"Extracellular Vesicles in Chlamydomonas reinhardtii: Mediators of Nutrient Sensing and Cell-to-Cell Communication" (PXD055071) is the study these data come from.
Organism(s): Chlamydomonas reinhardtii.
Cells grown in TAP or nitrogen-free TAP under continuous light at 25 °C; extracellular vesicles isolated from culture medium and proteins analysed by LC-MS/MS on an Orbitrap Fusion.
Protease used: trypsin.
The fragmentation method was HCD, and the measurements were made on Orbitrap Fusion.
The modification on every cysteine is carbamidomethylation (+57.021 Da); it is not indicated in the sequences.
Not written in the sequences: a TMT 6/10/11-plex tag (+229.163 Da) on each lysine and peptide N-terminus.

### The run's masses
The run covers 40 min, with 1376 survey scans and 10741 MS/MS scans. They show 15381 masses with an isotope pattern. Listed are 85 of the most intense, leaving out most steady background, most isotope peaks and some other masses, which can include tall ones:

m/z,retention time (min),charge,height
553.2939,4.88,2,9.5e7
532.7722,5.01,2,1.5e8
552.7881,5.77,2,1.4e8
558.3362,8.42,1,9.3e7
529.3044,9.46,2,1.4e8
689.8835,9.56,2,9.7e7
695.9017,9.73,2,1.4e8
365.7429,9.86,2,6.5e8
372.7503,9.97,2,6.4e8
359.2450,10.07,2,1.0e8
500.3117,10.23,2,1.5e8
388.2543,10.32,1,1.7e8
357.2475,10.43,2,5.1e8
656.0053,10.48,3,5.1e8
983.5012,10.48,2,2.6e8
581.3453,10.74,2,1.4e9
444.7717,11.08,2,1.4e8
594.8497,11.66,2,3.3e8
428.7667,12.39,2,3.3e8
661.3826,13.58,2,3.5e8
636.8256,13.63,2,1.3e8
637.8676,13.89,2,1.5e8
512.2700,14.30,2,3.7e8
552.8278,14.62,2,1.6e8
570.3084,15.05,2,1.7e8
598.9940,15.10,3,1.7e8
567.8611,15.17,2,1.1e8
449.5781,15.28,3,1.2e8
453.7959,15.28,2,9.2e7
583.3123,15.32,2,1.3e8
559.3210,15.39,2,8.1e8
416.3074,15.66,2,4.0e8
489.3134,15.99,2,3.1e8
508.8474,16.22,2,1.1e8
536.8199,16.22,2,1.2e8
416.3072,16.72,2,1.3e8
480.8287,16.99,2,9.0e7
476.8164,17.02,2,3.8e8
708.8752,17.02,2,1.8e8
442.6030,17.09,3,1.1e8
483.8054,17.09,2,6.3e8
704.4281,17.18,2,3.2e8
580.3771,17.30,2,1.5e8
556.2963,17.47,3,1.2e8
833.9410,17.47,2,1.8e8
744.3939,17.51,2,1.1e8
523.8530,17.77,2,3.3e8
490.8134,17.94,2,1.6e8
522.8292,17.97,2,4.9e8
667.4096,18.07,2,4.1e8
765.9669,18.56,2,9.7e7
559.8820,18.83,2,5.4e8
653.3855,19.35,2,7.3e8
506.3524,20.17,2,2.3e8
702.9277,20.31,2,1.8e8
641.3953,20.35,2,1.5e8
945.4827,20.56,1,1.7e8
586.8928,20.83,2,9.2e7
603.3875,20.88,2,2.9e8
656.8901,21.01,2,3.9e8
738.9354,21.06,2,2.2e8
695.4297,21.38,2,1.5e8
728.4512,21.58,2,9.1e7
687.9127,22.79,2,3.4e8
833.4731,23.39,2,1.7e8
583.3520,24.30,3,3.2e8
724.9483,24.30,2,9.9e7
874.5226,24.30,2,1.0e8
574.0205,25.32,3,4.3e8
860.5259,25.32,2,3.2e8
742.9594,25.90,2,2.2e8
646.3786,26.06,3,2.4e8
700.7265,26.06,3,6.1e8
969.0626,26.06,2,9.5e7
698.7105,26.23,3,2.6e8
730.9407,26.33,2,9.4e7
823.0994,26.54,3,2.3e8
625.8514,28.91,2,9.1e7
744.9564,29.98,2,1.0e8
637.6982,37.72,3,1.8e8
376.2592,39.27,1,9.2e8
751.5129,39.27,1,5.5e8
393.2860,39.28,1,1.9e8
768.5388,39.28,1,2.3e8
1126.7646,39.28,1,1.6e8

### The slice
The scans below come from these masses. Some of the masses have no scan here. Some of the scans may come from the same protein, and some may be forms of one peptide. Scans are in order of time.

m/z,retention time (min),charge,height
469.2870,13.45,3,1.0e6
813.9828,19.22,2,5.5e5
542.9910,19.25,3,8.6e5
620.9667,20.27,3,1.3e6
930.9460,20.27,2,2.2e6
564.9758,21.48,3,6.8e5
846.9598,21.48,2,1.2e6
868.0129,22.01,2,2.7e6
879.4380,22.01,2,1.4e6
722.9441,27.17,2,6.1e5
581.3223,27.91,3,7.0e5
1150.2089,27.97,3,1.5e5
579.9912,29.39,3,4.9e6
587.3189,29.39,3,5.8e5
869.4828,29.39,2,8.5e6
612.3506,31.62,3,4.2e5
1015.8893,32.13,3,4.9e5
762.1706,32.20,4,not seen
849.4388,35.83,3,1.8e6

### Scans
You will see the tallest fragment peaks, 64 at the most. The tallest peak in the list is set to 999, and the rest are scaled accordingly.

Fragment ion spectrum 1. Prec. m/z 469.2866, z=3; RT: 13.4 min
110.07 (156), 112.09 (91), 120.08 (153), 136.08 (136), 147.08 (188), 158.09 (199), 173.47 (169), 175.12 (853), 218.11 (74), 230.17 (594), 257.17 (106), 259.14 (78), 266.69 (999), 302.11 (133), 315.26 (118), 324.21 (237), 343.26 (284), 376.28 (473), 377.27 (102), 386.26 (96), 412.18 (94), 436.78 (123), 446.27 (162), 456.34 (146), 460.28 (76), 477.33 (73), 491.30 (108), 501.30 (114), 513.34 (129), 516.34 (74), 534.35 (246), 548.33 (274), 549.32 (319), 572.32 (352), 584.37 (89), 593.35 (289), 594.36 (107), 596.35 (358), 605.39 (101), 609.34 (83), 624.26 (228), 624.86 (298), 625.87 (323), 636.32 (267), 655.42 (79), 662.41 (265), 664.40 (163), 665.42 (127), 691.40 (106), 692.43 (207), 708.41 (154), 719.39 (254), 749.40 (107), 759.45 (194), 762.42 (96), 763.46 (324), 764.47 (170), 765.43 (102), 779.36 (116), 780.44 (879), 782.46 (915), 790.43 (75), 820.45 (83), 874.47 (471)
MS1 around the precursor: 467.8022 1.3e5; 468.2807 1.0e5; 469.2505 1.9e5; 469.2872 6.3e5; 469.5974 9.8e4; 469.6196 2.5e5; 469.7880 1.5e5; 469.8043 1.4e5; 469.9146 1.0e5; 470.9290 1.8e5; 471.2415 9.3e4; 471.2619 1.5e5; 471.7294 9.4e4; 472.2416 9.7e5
Proposed peptide: LISTDDKR 99%
Source protein: Dynein-1-alpha heavy chain, flagellar inner arm I1 complex (DHC1, Q9SMH3)
Peak identities: 266.69 y2^2, 175.12 y1, 230.17 whole tag, 874.47 b6, 343.26 b1, 324.21 y3^2, 158.09 y1-NH3, 759.45 b5, 456.34 b2, 315.26 a1, 112.09 Imm-R-NH3

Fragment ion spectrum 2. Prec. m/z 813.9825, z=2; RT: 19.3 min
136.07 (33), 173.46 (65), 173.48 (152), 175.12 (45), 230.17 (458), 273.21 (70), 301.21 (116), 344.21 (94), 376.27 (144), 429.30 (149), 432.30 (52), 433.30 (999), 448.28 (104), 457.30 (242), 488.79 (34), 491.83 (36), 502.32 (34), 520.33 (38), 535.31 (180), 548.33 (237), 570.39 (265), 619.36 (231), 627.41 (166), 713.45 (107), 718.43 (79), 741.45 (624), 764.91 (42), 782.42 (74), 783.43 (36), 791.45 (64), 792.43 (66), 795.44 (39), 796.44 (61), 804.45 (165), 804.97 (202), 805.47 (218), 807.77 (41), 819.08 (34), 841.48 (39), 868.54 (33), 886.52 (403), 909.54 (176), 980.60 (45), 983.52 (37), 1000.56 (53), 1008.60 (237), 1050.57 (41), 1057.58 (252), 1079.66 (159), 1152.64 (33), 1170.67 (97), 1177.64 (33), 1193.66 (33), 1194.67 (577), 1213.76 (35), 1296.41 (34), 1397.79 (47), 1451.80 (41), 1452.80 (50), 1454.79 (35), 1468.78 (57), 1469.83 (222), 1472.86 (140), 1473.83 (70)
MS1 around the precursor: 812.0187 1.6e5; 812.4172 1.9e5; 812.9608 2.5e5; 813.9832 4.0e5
Proposed peptide: GGIIGNPAVAN(+0.98)GK 99%
Source protein: a variant or close relative of Pyrrolo-quinoline quinone repeat domain-containing protein (CHLRE_01g017600v5, A0A2K3E5U2)
Peak identities: 433.30 y2, 741.45 b6, 1194.67 b11, 230.17 whole tag, 886.52 y7, 570.39 b4, 1057.58 y9, 457.30 b3, 548.33 y3, 1008.60 b9, 619.36 y4, 805.47 precursor-NH3^2, 804.97 precursor-H2O^2, 909.54 b8, 627.41 b5, 429.30 a3, 376.27 y1, 713.45 a6, 1170.67 y10, 344.21 b2, 718.43 y5, 1000.56 y8, 1177.64 b11-NH3

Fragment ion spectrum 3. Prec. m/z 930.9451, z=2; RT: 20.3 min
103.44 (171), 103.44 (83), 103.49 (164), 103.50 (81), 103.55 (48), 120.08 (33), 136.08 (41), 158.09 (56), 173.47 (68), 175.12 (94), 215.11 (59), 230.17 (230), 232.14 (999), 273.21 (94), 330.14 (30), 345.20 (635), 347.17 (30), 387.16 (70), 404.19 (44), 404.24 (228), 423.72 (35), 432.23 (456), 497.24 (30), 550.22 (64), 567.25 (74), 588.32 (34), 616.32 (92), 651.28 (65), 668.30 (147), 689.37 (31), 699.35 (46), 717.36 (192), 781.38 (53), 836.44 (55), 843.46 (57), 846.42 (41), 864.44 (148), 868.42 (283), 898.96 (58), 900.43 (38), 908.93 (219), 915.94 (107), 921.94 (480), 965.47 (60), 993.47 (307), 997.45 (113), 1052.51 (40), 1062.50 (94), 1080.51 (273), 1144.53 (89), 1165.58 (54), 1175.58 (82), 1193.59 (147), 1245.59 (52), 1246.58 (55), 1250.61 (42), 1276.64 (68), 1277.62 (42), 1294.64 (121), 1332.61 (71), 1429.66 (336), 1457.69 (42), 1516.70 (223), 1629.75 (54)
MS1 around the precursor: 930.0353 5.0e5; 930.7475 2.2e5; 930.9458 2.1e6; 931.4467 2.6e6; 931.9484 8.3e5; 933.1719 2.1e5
Proposed peptide: DSPSTFESITYGDGR 99%
Source protein: Pyrrolo-quinoline quinone repeat domain-containing protein (CHLRE_01g017600v5, A0A2K3E5U2)
Peak identities: 232.14 y2, 345.20 b1, 921.94 precursor-H2O^2, 432.23 b2, 1429.66 y13, 993.47 b7, 868.42 y8, 1080.51 b8, 230.17 whole tag, 404.24 a2, 1516.70 y14, 717.36 b5, 864.44 b6, 668.30 y6, 1193.59 b9, 1294.64 b10, 997.45 y9, 175.12 y1, 1062.50 b8-H2O, 616.32 b4, 1144.53 y10, 1175.58 b9-H2O, 567.25 y5, 1332.61 y12, 387.16 y4-NH3, 1276.64 b10-H2O, 651.28 y6-NH3, 550.22 y5-NH3, 215.11 y2-NH3, 158.09 y1-NH3, 836.44 a6, 1246.58 y11 iso1, 1629.75 b13, 781.38 y7, 1245.59 y11, 699.35 b5-H2O, 404.19 y4, 1457.69 b11, 136.08 Imm-Y, 846.42 b6-H2O, 1052.51 a8, 588.32 a4, 120.08 Imm-F, 689.37 a5, 330.14 y3-NH3, 347.17 y3

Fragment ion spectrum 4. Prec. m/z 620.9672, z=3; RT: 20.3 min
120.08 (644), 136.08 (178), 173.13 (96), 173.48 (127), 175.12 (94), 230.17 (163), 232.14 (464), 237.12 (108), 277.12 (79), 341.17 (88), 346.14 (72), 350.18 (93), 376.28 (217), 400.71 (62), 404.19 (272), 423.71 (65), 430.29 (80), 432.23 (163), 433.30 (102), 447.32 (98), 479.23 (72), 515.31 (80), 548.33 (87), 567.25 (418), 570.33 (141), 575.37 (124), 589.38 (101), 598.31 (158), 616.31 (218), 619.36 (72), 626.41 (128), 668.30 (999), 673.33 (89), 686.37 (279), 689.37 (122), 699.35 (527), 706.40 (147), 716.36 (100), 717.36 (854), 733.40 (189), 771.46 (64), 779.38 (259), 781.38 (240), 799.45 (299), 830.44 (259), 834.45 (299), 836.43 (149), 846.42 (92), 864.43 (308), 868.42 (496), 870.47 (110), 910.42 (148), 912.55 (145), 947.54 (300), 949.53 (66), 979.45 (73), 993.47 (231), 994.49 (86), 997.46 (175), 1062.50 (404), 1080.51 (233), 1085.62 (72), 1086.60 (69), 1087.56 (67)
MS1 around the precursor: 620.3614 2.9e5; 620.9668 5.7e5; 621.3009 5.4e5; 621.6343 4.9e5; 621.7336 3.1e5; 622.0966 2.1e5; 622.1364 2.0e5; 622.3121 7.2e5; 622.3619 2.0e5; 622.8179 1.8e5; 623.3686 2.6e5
Same neutral mass as scan 3, in a different charge state and at about the same time. Shared peaks include that scan's y1, y2, y4, y5, y6, y7, y8 and y9.
Proposed peptide: DSPSTFESITYGDGR 99%
Source protein: Pyrrolo-quinoline quinone repeat domain-containing protein (CHLRE_01g017600v5, A0A2K3E5U2)
Peak identities: 668.30 y6, 717.36 b5, 120.08 Imm-F, 699.35 b5-H2O, 868.42 y8, 232.14 y2, 567.25 y5, 1062.50 b8-H2O, 864.43 b6, 404.19 y4, 781.38 y7, 1080.51 b8, 993.47 b7, 616.31 b4, 136.08 Imm-Y, 997.46 y9, 230.17 whole tag, 432.23 b2, 598.31 b4-H2O, 689.37 a5, 175.12 y1, 846.42 b6-H2O, 277.12 FE internal, 979.45 y9-H2O

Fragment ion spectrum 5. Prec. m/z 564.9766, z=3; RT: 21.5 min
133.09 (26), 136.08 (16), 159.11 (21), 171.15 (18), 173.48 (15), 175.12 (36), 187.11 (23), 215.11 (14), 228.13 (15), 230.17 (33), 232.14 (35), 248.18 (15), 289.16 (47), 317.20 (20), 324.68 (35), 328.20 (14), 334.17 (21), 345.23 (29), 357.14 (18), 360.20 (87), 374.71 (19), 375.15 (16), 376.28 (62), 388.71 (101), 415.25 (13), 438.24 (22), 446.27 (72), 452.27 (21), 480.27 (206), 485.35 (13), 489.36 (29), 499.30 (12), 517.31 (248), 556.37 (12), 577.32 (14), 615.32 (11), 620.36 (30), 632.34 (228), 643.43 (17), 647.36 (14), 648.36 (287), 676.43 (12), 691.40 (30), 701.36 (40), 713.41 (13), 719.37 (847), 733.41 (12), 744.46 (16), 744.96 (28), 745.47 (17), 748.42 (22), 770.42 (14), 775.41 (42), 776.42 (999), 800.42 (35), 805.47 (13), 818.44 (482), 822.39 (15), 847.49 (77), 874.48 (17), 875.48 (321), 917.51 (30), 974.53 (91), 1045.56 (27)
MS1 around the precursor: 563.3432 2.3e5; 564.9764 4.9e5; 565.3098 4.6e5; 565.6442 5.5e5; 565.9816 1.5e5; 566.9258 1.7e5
Proposed peptide: SYPAAGVVSDATLGR 99%
Source protein: Flagellar associated protein (CHLRE_12g544450v5, A0A2K3D6N5)
Peak identities: 776.42 b6, 719.37 y7, 818.44 y8, 875.48 b7, 648.36 b4, 517.31 y5, 632.34 y6, 480.27 b2, 974.53 y10, 847.49 a7, 446.27 y4, 701.36 y7-H2O, 175.12 y1, 800.42 y8-H2O, 232.14 y2, 230.17 whole tag, 917.51 y9, 620.36 a4, 345.23 y3, 1045.56 y11, 187.11 VS internal, 748.42 a6, 452.27 a2, 159.11 VS-CO internal, 317.20 b1, 136.08 Imm-Y, 375.15 SDAT internal, 228.13 AGV internal, 328.20 y3-NH3, 215.11 y2-NH3, 577.32 b3, 499.30 y5-H2O, 615.32 y6-NH3

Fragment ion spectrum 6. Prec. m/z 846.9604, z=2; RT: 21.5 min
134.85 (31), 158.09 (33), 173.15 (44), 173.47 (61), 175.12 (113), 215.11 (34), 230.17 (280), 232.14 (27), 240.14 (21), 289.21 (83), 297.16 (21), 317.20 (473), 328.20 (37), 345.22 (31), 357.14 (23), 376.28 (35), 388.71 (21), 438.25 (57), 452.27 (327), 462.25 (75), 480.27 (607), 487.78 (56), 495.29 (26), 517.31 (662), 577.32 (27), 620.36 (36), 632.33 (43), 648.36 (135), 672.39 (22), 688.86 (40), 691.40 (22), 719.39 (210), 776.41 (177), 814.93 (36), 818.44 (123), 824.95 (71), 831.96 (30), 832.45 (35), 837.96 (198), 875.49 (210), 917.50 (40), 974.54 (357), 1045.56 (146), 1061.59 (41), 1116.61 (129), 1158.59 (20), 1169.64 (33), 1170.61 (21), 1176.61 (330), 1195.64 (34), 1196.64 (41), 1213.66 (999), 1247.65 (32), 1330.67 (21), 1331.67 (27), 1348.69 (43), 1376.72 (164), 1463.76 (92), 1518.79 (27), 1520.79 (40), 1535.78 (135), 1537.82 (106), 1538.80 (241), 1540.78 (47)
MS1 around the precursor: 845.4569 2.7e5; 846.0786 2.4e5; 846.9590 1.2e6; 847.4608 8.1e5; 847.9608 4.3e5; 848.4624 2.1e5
Same neutral mass as scan 5, at another charge and at about the same time. The peaks in common include that scan's y1, y2, y3, y5, y6, y8, y9 and y11.
Proposed peptide: SYPAAGVVSDATLGR 99%
Source protein: Flagellar associated protein (CHLRE_12g544450v5, A0A2K3D6N5)
Peak identities: 1213.66 y13, 517.31 y5, 480.27 b2, 317.20 b1, 1176.61 b10, 452.27 a2, 230.17 whole tag, 719.39 b5, 875.49 b7, 837.96 precursor-H2O^2, 776.41 b6, 1376.72 y14, 1045.56 y11, 648.36 b4, 1116.61 y12, 818.44 y8, 175.12 y1, 289.21 a1, 462.25 b2-H2O, 632.33 y6, 1348.69 b12, 1196.64 y13-NH3, 1061.59 b9, 688.86 y14^2, 917.50 y9, 328.20 y3-NH3, 620.36 a4, 215.11 y2-NH3, 1195.64 y13-H2O, 158.09 y1-NH3, 1247.65 b11, 345.22 y3, 1331.67 b12-H2O iso1, 1518.79 b14, 232.14 y2, 577.32 b3, 691.40 a5, 240.14 PAA internal, 297.16 PAAG internal, 1330.67 b12-H2O, 1158.59 b10-H2O

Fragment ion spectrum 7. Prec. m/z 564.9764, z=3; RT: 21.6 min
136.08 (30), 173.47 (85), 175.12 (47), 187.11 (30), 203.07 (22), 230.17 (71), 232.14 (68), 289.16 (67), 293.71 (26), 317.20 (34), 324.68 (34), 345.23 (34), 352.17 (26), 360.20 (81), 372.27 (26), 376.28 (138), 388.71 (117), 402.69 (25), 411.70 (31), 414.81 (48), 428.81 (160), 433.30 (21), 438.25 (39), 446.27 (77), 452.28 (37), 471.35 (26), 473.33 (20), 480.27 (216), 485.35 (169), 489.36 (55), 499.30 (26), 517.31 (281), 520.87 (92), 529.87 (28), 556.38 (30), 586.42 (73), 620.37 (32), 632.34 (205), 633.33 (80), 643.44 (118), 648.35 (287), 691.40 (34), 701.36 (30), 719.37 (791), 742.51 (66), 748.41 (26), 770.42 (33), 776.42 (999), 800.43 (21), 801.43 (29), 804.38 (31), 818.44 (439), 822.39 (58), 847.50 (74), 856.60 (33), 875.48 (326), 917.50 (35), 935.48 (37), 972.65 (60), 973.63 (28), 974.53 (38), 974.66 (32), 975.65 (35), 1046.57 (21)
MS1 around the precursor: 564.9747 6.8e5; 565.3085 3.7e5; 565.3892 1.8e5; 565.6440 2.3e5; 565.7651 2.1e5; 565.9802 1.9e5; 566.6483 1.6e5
The same precursor as scan 5 and at about the same time. Recurring here: that scan's y3, y4, y5, y6, y7, y8, y9 and y10.
Proposed peptide: SYPAAGVVSDATLGR 99%
Source protein: Flagellar associated protein (CHLRE_12g544450v5, A0A2K3D6N5)
Peak identities: 776.42 b6, 719.37 y7, 818.44 y8, 875.48 b7, 648.35 b4, 517.31 y5, 480.27 b2, 632.34 y6, 446.27 y4, 230.17 whole tag, 232.14 y2, 175.12 y1, 974.53 y10, 917.50 y9, 317.20 b1, 345.23 y3, 620.37 a4, 136.08 Imm-Y, 701.36 y7-H2O, 187.11 VS internal, 499.30 y5-H2O, 203.07 SD internal, 800.43 y8-H2O

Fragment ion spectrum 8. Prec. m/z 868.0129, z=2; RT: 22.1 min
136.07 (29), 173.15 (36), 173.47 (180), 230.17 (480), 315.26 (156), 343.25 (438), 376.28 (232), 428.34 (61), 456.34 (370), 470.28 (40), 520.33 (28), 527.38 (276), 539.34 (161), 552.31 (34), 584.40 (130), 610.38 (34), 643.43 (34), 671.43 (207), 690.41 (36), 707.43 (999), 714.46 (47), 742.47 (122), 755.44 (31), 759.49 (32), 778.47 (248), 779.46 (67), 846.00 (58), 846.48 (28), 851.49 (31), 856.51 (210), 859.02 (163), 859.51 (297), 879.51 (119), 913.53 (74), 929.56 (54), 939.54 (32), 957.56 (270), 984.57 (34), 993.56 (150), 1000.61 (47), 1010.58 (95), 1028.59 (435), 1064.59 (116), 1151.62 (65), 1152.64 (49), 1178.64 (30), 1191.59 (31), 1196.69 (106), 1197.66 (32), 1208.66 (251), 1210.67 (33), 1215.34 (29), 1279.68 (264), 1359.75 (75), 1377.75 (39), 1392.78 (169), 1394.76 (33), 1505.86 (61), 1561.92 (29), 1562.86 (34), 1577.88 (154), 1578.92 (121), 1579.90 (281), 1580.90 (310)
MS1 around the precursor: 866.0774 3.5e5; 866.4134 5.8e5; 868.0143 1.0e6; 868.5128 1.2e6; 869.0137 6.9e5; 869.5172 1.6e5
Proposed peptide: no confident match

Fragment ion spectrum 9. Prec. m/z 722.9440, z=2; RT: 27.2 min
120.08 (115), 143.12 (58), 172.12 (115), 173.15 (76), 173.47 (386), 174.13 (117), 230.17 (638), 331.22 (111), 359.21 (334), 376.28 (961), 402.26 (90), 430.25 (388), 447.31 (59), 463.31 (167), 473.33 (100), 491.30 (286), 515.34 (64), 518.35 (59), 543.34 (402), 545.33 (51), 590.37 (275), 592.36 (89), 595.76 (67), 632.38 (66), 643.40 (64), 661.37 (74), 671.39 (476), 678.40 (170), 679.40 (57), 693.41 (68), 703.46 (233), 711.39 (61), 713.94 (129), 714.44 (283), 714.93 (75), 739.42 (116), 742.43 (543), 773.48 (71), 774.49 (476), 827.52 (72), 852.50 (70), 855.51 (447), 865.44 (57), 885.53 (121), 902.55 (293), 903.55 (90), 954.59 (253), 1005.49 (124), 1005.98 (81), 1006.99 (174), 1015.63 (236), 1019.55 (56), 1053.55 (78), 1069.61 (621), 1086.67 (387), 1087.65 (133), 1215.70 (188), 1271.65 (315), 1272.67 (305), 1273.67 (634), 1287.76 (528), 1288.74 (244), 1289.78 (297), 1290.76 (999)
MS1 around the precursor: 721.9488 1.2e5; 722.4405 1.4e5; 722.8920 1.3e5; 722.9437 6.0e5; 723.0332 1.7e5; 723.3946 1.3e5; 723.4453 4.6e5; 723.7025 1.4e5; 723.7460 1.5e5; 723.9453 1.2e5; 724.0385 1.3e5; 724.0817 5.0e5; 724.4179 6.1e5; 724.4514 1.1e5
Proposed peptide: EALQALVDK 99%
Source protein: argininosuccinate synthase (CHLRE_09g416050v5, A8J506)
Peak identities: 376.28 y1, 230.17 whole tag, 1069.61 b8, 742.43 b5, 774.49 y5, 671.39 b4, 855.51 b6, 543.34 b3, 430.25 b2, 1086.67 y8, 359.21 b1, 902.55 y6, 491.30 y2, 714.44 precursor-NH3^2, 590.37 y3, 954.59 b7, 1015.63 y7, 703.46 y4, 713.94 precursor-H2O^2, 885.53 y6-NH3, 331.22 a1, 402.26 a2, 827.52 a6, 643.40 a4, 515.34 a3

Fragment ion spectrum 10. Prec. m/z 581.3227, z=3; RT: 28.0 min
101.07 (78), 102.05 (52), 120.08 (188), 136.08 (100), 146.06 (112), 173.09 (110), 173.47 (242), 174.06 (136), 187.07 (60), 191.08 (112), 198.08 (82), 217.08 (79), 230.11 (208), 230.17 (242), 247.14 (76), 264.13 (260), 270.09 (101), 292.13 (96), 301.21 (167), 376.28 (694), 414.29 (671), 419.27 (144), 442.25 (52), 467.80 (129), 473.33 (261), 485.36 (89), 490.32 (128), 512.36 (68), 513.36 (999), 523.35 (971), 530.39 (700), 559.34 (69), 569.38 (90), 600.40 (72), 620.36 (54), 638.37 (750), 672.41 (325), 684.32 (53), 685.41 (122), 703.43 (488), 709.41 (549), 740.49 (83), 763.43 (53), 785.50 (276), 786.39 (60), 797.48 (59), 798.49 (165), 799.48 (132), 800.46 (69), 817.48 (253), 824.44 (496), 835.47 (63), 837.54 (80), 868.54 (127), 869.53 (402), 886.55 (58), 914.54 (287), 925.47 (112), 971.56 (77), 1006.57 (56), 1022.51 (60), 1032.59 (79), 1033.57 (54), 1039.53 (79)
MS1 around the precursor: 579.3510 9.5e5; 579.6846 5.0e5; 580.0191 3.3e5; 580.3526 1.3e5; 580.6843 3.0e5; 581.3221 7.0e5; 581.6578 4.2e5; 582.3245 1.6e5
Proposed peptide: ALVW(+3.99)NTDADFK 90%
Source protein: Flagellar associated protein (CHLRE_12g544450v5, A0A2K3D6N5)
Peak identities: 513.36 b3, 523.35 y2, 638.37 y3, 376.28 y1, 414.29 b2, 709.41 y4, 824.44 y5, 703.43 b4, 817.48 b5, 230.17 whole tag, 120.08 Imm-F, 301.21 b1, 485.36 a3, 217.08 TD internal, 1039.53 y7, 187.07 DA internal, 620.36 y3-H2O

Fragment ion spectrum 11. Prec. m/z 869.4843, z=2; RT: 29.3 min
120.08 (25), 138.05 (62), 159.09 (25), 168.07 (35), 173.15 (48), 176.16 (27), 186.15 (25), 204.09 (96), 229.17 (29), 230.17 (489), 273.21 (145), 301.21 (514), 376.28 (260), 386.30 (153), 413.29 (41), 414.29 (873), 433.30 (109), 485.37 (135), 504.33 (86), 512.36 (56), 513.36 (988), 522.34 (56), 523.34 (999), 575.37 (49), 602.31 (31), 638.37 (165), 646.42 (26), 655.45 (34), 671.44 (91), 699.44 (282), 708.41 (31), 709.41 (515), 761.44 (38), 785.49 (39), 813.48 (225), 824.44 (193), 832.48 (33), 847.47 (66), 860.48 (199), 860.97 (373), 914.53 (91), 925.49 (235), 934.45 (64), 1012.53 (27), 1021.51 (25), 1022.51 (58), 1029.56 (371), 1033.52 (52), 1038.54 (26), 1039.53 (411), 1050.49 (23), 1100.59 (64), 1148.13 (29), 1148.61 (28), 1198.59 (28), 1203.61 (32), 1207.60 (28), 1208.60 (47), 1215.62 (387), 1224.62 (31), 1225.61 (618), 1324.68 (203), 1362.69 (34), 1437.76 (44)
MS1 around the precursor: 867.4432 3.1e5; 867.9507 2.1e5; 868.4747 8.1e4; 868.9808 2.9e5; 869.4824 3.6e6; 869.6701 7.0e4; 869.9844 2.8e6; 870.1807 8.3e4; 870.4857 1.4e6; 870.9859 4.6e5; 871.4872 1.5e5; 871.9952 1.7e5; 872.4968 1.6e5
Relative to scan 10, the neutral mass is about 3.99 Da lighter. Shared peaks include scan 10's b2, b3, y1, y2, y3, y4, y5 and y7. Shifted by that mass: that scan's b4 to 699.44, b5 to 813.48.
Proposed peptide: ALVWNTDADFK 99%
Source protein: Flagellar associated protein (CHLRE_12g544450v5, A0A2K3D6N5)
Peak identities: 523.34 y2, 513.36 b3, 414.29 b2, 1225.61 y8, 709.41 y4, 301.21 b1, 230.17 whole tag, 1039.53 y7, 1215.62 b9, 860.97 precursor-NH3^2, 1029.56 b7, 699.44 b4, 376.28 y1, 925.49 y6, 813.48 b5, 1324.68 y9, 860.48 precursor-H2O^2, 824.44 y5, 638.37 y3, 386.30 a2, 273.21 a1, 485.37 a3, 671.44 a4, 914.53 b6, 1100.59 b8, 1022.51 y7-NH3, 1437.76 y10, 785.49 a5, 1362.69 b10, 1198.59 b9-NH3, 1207.60 y8-H2O, 1012.53 b7-NH3, 159.09 Imm-W, 120.08 Imm-F, 1021.51 y7-H2O

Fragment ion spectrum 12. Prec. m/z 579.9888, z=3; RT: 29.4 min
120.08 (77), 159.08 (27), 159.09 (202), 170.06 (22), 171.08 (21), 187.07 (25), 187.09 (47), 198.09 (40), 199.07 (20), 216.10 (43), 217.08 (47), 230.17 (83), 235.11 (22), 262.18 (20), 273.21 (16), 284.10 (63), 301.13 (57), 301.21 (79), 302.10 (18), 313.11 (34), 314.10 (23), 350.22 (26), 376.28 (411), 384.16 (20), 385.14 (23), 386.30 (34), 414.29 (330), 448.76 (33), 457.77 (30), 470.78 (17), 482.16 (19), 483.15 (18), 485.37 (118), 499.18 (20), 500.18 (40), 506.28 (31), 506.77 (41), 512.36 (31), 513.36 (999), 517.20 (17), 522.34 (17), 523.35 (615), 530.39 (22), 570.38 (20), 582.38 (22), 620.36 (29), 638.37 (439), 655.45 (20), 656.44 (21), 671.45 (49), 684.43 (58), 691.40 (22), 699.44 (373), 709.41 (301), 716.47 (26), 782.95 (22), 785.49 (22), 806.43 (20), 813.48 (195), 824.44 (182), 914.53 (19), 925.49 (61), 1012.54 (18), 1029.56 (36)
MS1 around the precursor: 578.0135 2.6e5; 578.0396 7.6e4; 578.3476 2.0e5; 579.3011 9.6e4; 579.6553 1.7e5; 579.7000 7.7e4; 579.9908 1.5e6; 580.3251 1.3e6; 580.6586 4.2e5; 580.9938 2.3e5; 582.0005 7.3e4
The same neutral mass as scan 11, in a different charge state and at about the same time. The peaks in common include that scan's b6, b7, y1, y2, y3, y4, y5 and y6.
Proposed peptide: ALVWNTDADFK 99%
Source protein: Flagellar associated protein (CHLRE_12g544450v5, A0A2K3D6N5)
Peak identities: 513.36 b3, 523.35 y2, 638.37 y3, 376.28 y1, 699.44 b4, 414.29 b2, 709.41 y4, 159.09 Imm-W, 813.48 b5, 824.44 y5, 485.37 a3, 230.17 whole tag, 301.21 b1, 120.08 Imm-F, 925.49 y6, 301.13 WN internal, 671.45 a4, 217.08 TD internal, 216.10 NT internal, 198.09 NT-H2O internal, 1029.56 b7, 386.30 a2, 620.36 y3-H2O, 159.08 DA-CO internal, 187.07 DA internal, 785.49 a5, 691.40 y4-H2O, 806.43 y5-H2O, 199.07 TD-H2O internal, 262.18 y2^2, 914.53 b6, 1012.54 b7-NH3, 302.10 DAD internal, 273.21 a1

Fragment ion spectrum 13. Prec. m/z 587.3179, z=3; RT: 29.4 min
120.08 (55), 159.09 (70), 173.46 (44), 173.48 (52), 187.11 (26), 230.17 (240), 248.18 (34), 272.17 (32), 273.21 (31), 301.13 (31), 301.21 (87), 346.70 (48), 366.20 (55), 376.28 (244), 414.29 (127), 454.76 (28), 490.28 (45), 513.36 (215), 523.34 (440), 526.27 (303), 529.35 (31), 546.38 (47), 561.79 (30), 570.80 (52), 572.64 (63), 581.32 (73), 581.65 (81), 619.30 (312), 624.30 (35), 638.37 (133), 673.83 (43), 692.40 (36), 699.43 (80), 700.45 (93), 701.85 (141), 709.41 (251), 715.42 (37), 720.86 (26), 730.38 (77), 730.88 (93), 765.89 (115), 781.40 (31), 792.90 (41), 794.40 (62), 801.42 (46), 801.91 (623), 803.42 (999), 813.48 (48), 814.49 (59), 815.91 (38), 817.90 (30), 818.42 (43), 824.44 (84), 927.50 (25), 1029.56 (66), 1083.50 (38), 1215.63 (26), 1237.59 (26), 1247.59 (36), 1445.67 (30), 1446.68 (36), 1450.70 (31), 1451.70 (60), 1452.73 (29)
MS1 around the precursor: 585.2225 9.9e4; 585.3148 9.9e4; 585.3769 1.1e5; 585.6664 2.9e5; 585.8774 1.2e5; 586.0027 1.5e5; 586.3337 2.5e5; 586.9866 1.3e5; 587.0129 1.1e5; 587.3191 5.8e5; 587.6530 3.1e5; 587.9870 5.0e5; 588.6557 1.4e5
Against scan 11, this peptide measures about 21.98 Da heavier. Shared peaks include that scan's b2, b3, b4, b5, y1, y2, y3 and y4. Moved by the same mass: that scan's b9 to 1237.59, y8 to 1247.59.
Proposed peptide: ALVWNTDADFK, carrying a sodium ion in place of a proton (+21.982 Da) at an undetermined site 90%
Source protein: Flagellar associated protein (CHLRE_12g544450v5, A0A2K3D6N5)
Peak identities: 523.34 y2, 709.41 y4, 376.28 y1, 230.17 whole tag, 513.36 b3, 638.37 y3, 414.29 b2, 730.88 y10^2 iso1, 301.21 b1, 581.65 precursor-NH3^3, 699.43 b4, 730.38 y10^2, 581.32 precursor-H2O^3, 159.09 Imm-W, 120.08 Imm-F, 346.70 y4-NH3^2, 813.48 b5, 673.83 y9^2, 1247.59 y8, 624.30 y8^2, 273.21 a1, 1237.59 b9

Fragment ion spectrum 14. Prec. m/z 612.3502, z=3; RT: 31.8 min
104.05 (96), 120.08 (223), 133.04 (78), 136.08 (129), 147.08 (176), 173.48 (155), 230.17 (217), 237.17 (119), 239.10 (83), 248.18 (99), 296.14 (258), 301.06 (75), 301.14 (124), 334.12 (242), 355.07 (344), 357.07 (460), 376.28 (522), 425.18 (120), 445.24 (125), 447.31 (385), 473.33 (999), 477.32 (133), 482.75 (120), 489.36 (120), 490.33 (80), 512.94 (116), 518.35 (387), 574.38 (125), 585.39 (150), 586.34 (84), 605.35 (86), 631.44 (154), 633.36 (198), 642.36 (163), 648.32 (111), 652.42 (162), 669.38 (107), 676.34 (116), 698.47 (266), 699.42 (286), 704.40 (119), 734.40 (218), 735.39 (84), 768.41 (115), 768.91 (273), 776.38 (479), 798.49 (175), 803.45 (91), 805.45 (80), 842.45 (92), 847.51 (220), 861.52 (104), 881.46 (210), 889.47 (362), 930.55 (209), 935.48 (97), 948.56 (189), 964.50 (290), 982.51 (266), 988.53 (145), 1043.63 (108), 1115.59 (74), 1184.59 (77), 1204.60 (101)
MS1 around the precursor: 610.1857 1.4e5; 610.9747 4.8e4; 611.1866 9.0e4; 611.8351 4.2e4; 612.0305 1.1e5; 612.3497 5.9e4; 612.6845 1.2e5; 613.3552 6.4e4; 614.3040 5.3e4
Proposed peptide: MGTEQLVSELAAK 99%
Source protein: Uncharacterized protein (CHLRE_07g351050v5, A0A2K3DLC5)
Peak identities: 376.28 y1, 776.38 b5, 518.35 y3, 447.31 y2, 889.47 b6, 847.51 y6, 230.17 whole tag, 631.44 y4, 988.53 b7, 648.32 b4, 1204.60 b9, 104.05 Imm-M

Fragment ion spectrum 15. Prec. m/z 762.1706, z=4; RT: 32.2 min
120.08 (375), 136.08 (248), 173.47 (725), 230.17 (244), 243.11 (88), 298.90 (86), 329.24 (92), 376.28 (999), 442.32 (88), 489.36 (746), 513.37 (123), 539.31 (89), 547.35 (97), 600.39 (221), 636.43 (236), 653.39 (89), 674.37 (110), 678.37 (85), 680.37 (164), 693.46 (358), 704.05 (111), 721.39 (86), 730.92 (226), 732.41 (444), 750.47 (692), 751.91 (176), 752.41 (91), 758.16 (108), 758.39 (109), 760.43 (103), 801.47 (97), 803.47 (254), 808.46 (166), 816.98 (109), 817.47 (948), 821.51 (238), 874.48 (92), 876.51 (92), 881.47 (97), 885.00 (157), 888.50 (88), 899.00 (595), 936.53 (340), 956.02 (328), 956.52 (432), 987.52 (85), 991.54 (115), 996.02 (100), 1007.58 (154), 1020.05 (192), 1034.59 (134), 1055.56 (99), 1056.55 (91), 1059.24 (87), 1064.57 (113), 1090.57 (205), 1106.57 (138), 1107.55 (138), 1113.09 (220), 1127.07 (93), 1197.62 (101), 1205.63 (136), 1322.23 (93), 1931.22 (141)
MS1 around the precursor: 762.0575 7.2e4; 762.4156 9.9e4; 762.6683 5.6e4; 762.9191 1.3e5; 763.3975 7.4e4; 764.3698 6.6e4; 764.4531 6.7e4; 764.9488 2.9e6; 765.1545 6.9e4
Proposed peptide: VIASFEDDKGLYNQADAGGFIK 99%
Source protein: argininosuccinate synthase (CHLRE_09g416050v5, A8J506)
Peak identities: 376.28 y1, 817.47 b11^2, 489.36 y2, 750.47 y5, 899.00 b12^2, 732.41 b9^2, 956.52 b13^2 iso1, 120.08 Imm-F, 693.46 y4, 936.53 y7, 956.02 b13^2, 136.08 Imm-Y, 230.17 whole tag, 821.51 y6, 636.43 y3, 600.39 b4, 1113.09 b16^2, 1020.05 b14^2, 751.91 b10-H2O^2, 808.46 b11-H2O^2, 1007.58 y8, 1106.57 b8, 1205.63 b19^2, 513.37 b3, 991.54 b7, 1055.56 b15^2, 329.24 b1, 876.51 b6, 752.41 b10-NH3^2, 243.11 NQ internal, 442.32 b2

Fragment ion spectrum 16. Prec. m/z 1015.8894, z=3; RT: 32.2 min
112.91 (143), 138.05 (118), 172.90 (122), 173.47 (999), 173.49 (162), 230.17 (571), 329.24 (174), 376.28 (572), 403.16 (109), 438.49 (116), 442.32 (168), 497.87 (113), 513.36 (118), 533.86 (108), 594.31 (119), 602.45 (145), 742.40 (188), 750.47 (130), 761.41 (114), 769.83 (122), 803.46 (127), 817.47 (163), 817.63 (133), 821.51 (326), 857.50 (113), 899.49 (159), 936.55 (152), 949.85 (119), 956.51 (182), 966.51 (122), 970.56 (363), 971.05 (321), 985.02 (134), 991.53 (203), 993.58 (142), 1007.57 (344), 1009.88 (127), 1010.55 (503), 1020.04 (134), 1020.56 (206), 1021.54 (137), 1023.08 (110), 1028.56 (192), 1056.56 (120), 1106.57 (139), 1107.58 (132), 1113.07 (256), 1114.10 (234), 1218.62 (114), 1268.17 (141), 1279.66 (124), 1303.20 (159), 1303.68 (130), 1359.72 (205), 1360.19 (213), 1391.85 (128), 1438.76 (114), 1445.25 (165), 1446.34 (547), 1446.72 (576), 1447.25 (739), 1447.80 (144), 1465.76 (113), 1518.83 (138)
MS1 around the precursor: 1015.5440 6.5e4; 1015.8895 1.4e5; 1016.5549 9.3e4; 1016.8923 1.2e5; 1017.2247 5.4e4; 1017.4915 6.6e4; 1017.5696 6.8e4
Same neutral mass as scan 15, in a different charge state and at about the same time. Recurring here: that scan's b8, b11^2, b14^2, b16^2, y1, y5, y6 and y8.
Proposed peptide: VIASFEDDKGLYNQADAGGFIK 99%
Source protein: argininosuccinate synthase (CHLRE_09g416050v5, A8J506)
Peak identities: 376.28 y1, 230.17 whole tag, 970.56 y14^2, 1007.57 y8, 821.51 y6, 1113.07 b16^2, 991.53 b7, 329.24 b1, 442.32 b2, 817.47 b11^2, 936.55 y7, 1106.57 b8, 1020.04 b14^2, 750.47 y5, 1009.88 precursor-H2O^3, 513.36 b3

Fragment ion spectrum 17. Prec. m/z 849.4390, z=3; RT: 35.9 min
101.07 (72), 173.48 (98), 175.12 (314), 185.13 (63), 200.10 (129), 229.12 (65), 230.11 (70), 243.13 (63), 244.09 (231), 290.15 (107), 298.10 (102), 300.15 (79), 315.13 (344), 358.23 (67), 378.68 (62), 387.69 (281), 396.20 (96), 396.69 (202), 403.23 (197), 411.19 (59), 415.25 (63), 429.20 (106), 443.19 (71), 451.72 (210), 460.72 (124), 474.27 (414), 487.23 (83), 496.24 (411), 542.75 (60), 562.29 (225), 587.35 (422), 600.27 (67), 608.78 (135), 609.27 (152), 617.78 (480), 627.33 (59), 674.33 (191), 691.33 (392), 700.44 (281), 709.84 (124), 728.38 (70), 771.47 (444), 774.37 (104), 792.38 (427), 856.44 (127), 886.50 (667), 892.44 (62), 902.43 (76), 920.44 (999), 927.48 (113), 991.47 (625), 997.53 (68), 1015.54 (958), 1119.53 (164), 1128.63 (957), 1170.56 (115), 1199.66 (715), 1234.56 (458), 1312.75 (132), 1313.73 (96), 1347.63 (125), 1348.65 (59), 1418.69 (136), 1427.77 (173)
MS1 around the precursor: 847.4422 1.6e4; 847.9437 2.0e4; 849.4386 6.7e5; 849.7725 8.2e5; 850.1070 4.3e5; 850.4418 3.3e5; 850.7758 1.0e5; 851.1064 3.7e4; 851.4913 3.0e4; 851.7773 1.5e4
Proposed peptide: QGM(+15.99)ETQAQDLALEDAILALDR 99%
Source protein: Uncharacterized protein (CHLRE_07g351050v5, A0A2K3DLC5)
Peak identities: 920.44 b6, 1015.54 y9, 1128.63 y10, 1199.66 y11, 886.50 y8, 991.47 b7, 1234.56 b9, 771.47 y7, 792.38 b5, 587.35 y5, 474.27 y4, 691.33 b4, 315.13 AQD internal, 175.12 y1, 700.44 y6, 244.09 QD internal, 562.29 b3, 403.23 y3, 1427.77 y13, 1119.53 b8, 1418.69 b11, 1312.75 y12, 200.10 QA internal, 856.44 b6-CH4SO, 1170.56 b9-CH4SO, 927.48 b7-CH4SO, 290.15 y2, 429.20 ALED internal, 774.37 b5-H2O, 300.15 DLA internal, 902.43 b6-H2O, 101.07 Imm-Q, 443.19 QAQD internal, 728.38 b5-CH4SO, 230.11 TQ internal, 997.53 y9-H2O, 358.23 b1, 229.12 DL internal, 185.13 LA internal, 243.13 LE internal, 415.25 b2, 892.44 a6, 627.33 b4-CH4SO

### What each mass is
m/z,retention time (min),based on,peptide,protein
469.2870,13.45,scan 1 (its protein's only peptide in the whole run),LISTDDKR,DHC1 (rests on one peptide)
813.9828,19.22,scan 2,GGIIGNPAVAN(+0.98)GK,a variant or close relative of Pyrrolo-quinoline quinone repeat domain-containing protein (A0A2K3E5U2)
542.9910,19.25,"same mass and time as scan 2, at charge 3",GGIIGNPAVAN(+0.98)GK,a variant or close relative of Pyrrolo-quinoline quinone repeat domain-containing protein (A0A2K3E5U2)
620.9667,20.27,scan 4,DSPSTFESITYGDGR,Pyrrolo-quinoline quinone repeat domain-containing protein (A0A2K3E5U2)
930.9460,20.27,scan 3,DSPSTFESITYGDGR,Pyrrolo-quinoline quinone repeat domain-containing protein (A0A2K3E5U2)
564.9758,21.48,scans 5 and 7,SYPAAGVVSDATLGR,Flagellar associated protein (A0A2K3D6N5)
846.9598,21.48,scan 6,SYPAAGVVSDATLGR,Flagellar associated protein (A0A2K3D6N5)
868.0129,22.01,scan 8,unassigned,-
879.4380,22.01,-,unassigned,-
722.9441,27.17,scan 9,EALQALVDK,argininosuccinate synthase (A8J506)
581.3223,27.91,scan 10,ALVW(+3.99)NTDADFK,Flagellar associated protein (A0A2K3D6N5)
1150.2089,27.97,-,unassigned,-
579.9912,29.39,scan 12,ALVWNTDADFK,Flagellar associated protein (A0A2K3D6N5)
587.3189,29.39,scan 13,ALVWNTDADFK with a sodium ion in place of a proton (+21.982 Da) (unlocalised),Flagellar associated protein (A0A2K3D6N5)
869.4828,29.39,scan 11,ALVWNTDADFK,Flagellar associated protein (A0A2K3D6N5)
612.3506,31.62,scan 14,MGTEQLVSELAAK,Uncharacterized protein (A0A2K3DLC5)
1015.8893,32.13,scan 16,VIASFEDDKGLYNQADAGGFIK,argininosuccinate synthase (A8J506)
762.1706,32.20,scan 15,VIASFEDDKGLYNQADAGGFIK,argininosuccinate synthase (A8J506)
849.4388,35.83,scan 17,QGM(+15.99)ETQAQDLALEDAILALDR,Uncharacterized protein (A0A2K3DLC5)

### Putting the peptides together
- Scans 2, 3 and 4: 2 peptides of Pyrrolo-quinoline quinone repeat domain-containing protein (CHLRE_01g017600v5, A0A2K3E5U2) or of its close relatives.
- Scans 5, 6, 7, 10, 11, 12 and 13: 2 peptides of Flagellar associated protein (CHLRE_12g544450v5, A0A2K3D6N5). These scans cover residues 587-597 and 671-685 of its 784 residues.
- Scans 9, 15 and 16: 2 peptides of argininosuccinate synthase (CHLRE_09g416050v5, A8J506). These scans cover residues 362-370 and 403-424 of its 441 residues.
- Scans 14 and 17: 2 peptides of Uncharacterized protein (CHLRE_07g351050v5, A0A2K3DLC5). These scans cover residues 426-438 and 476-496 of its 592 residues.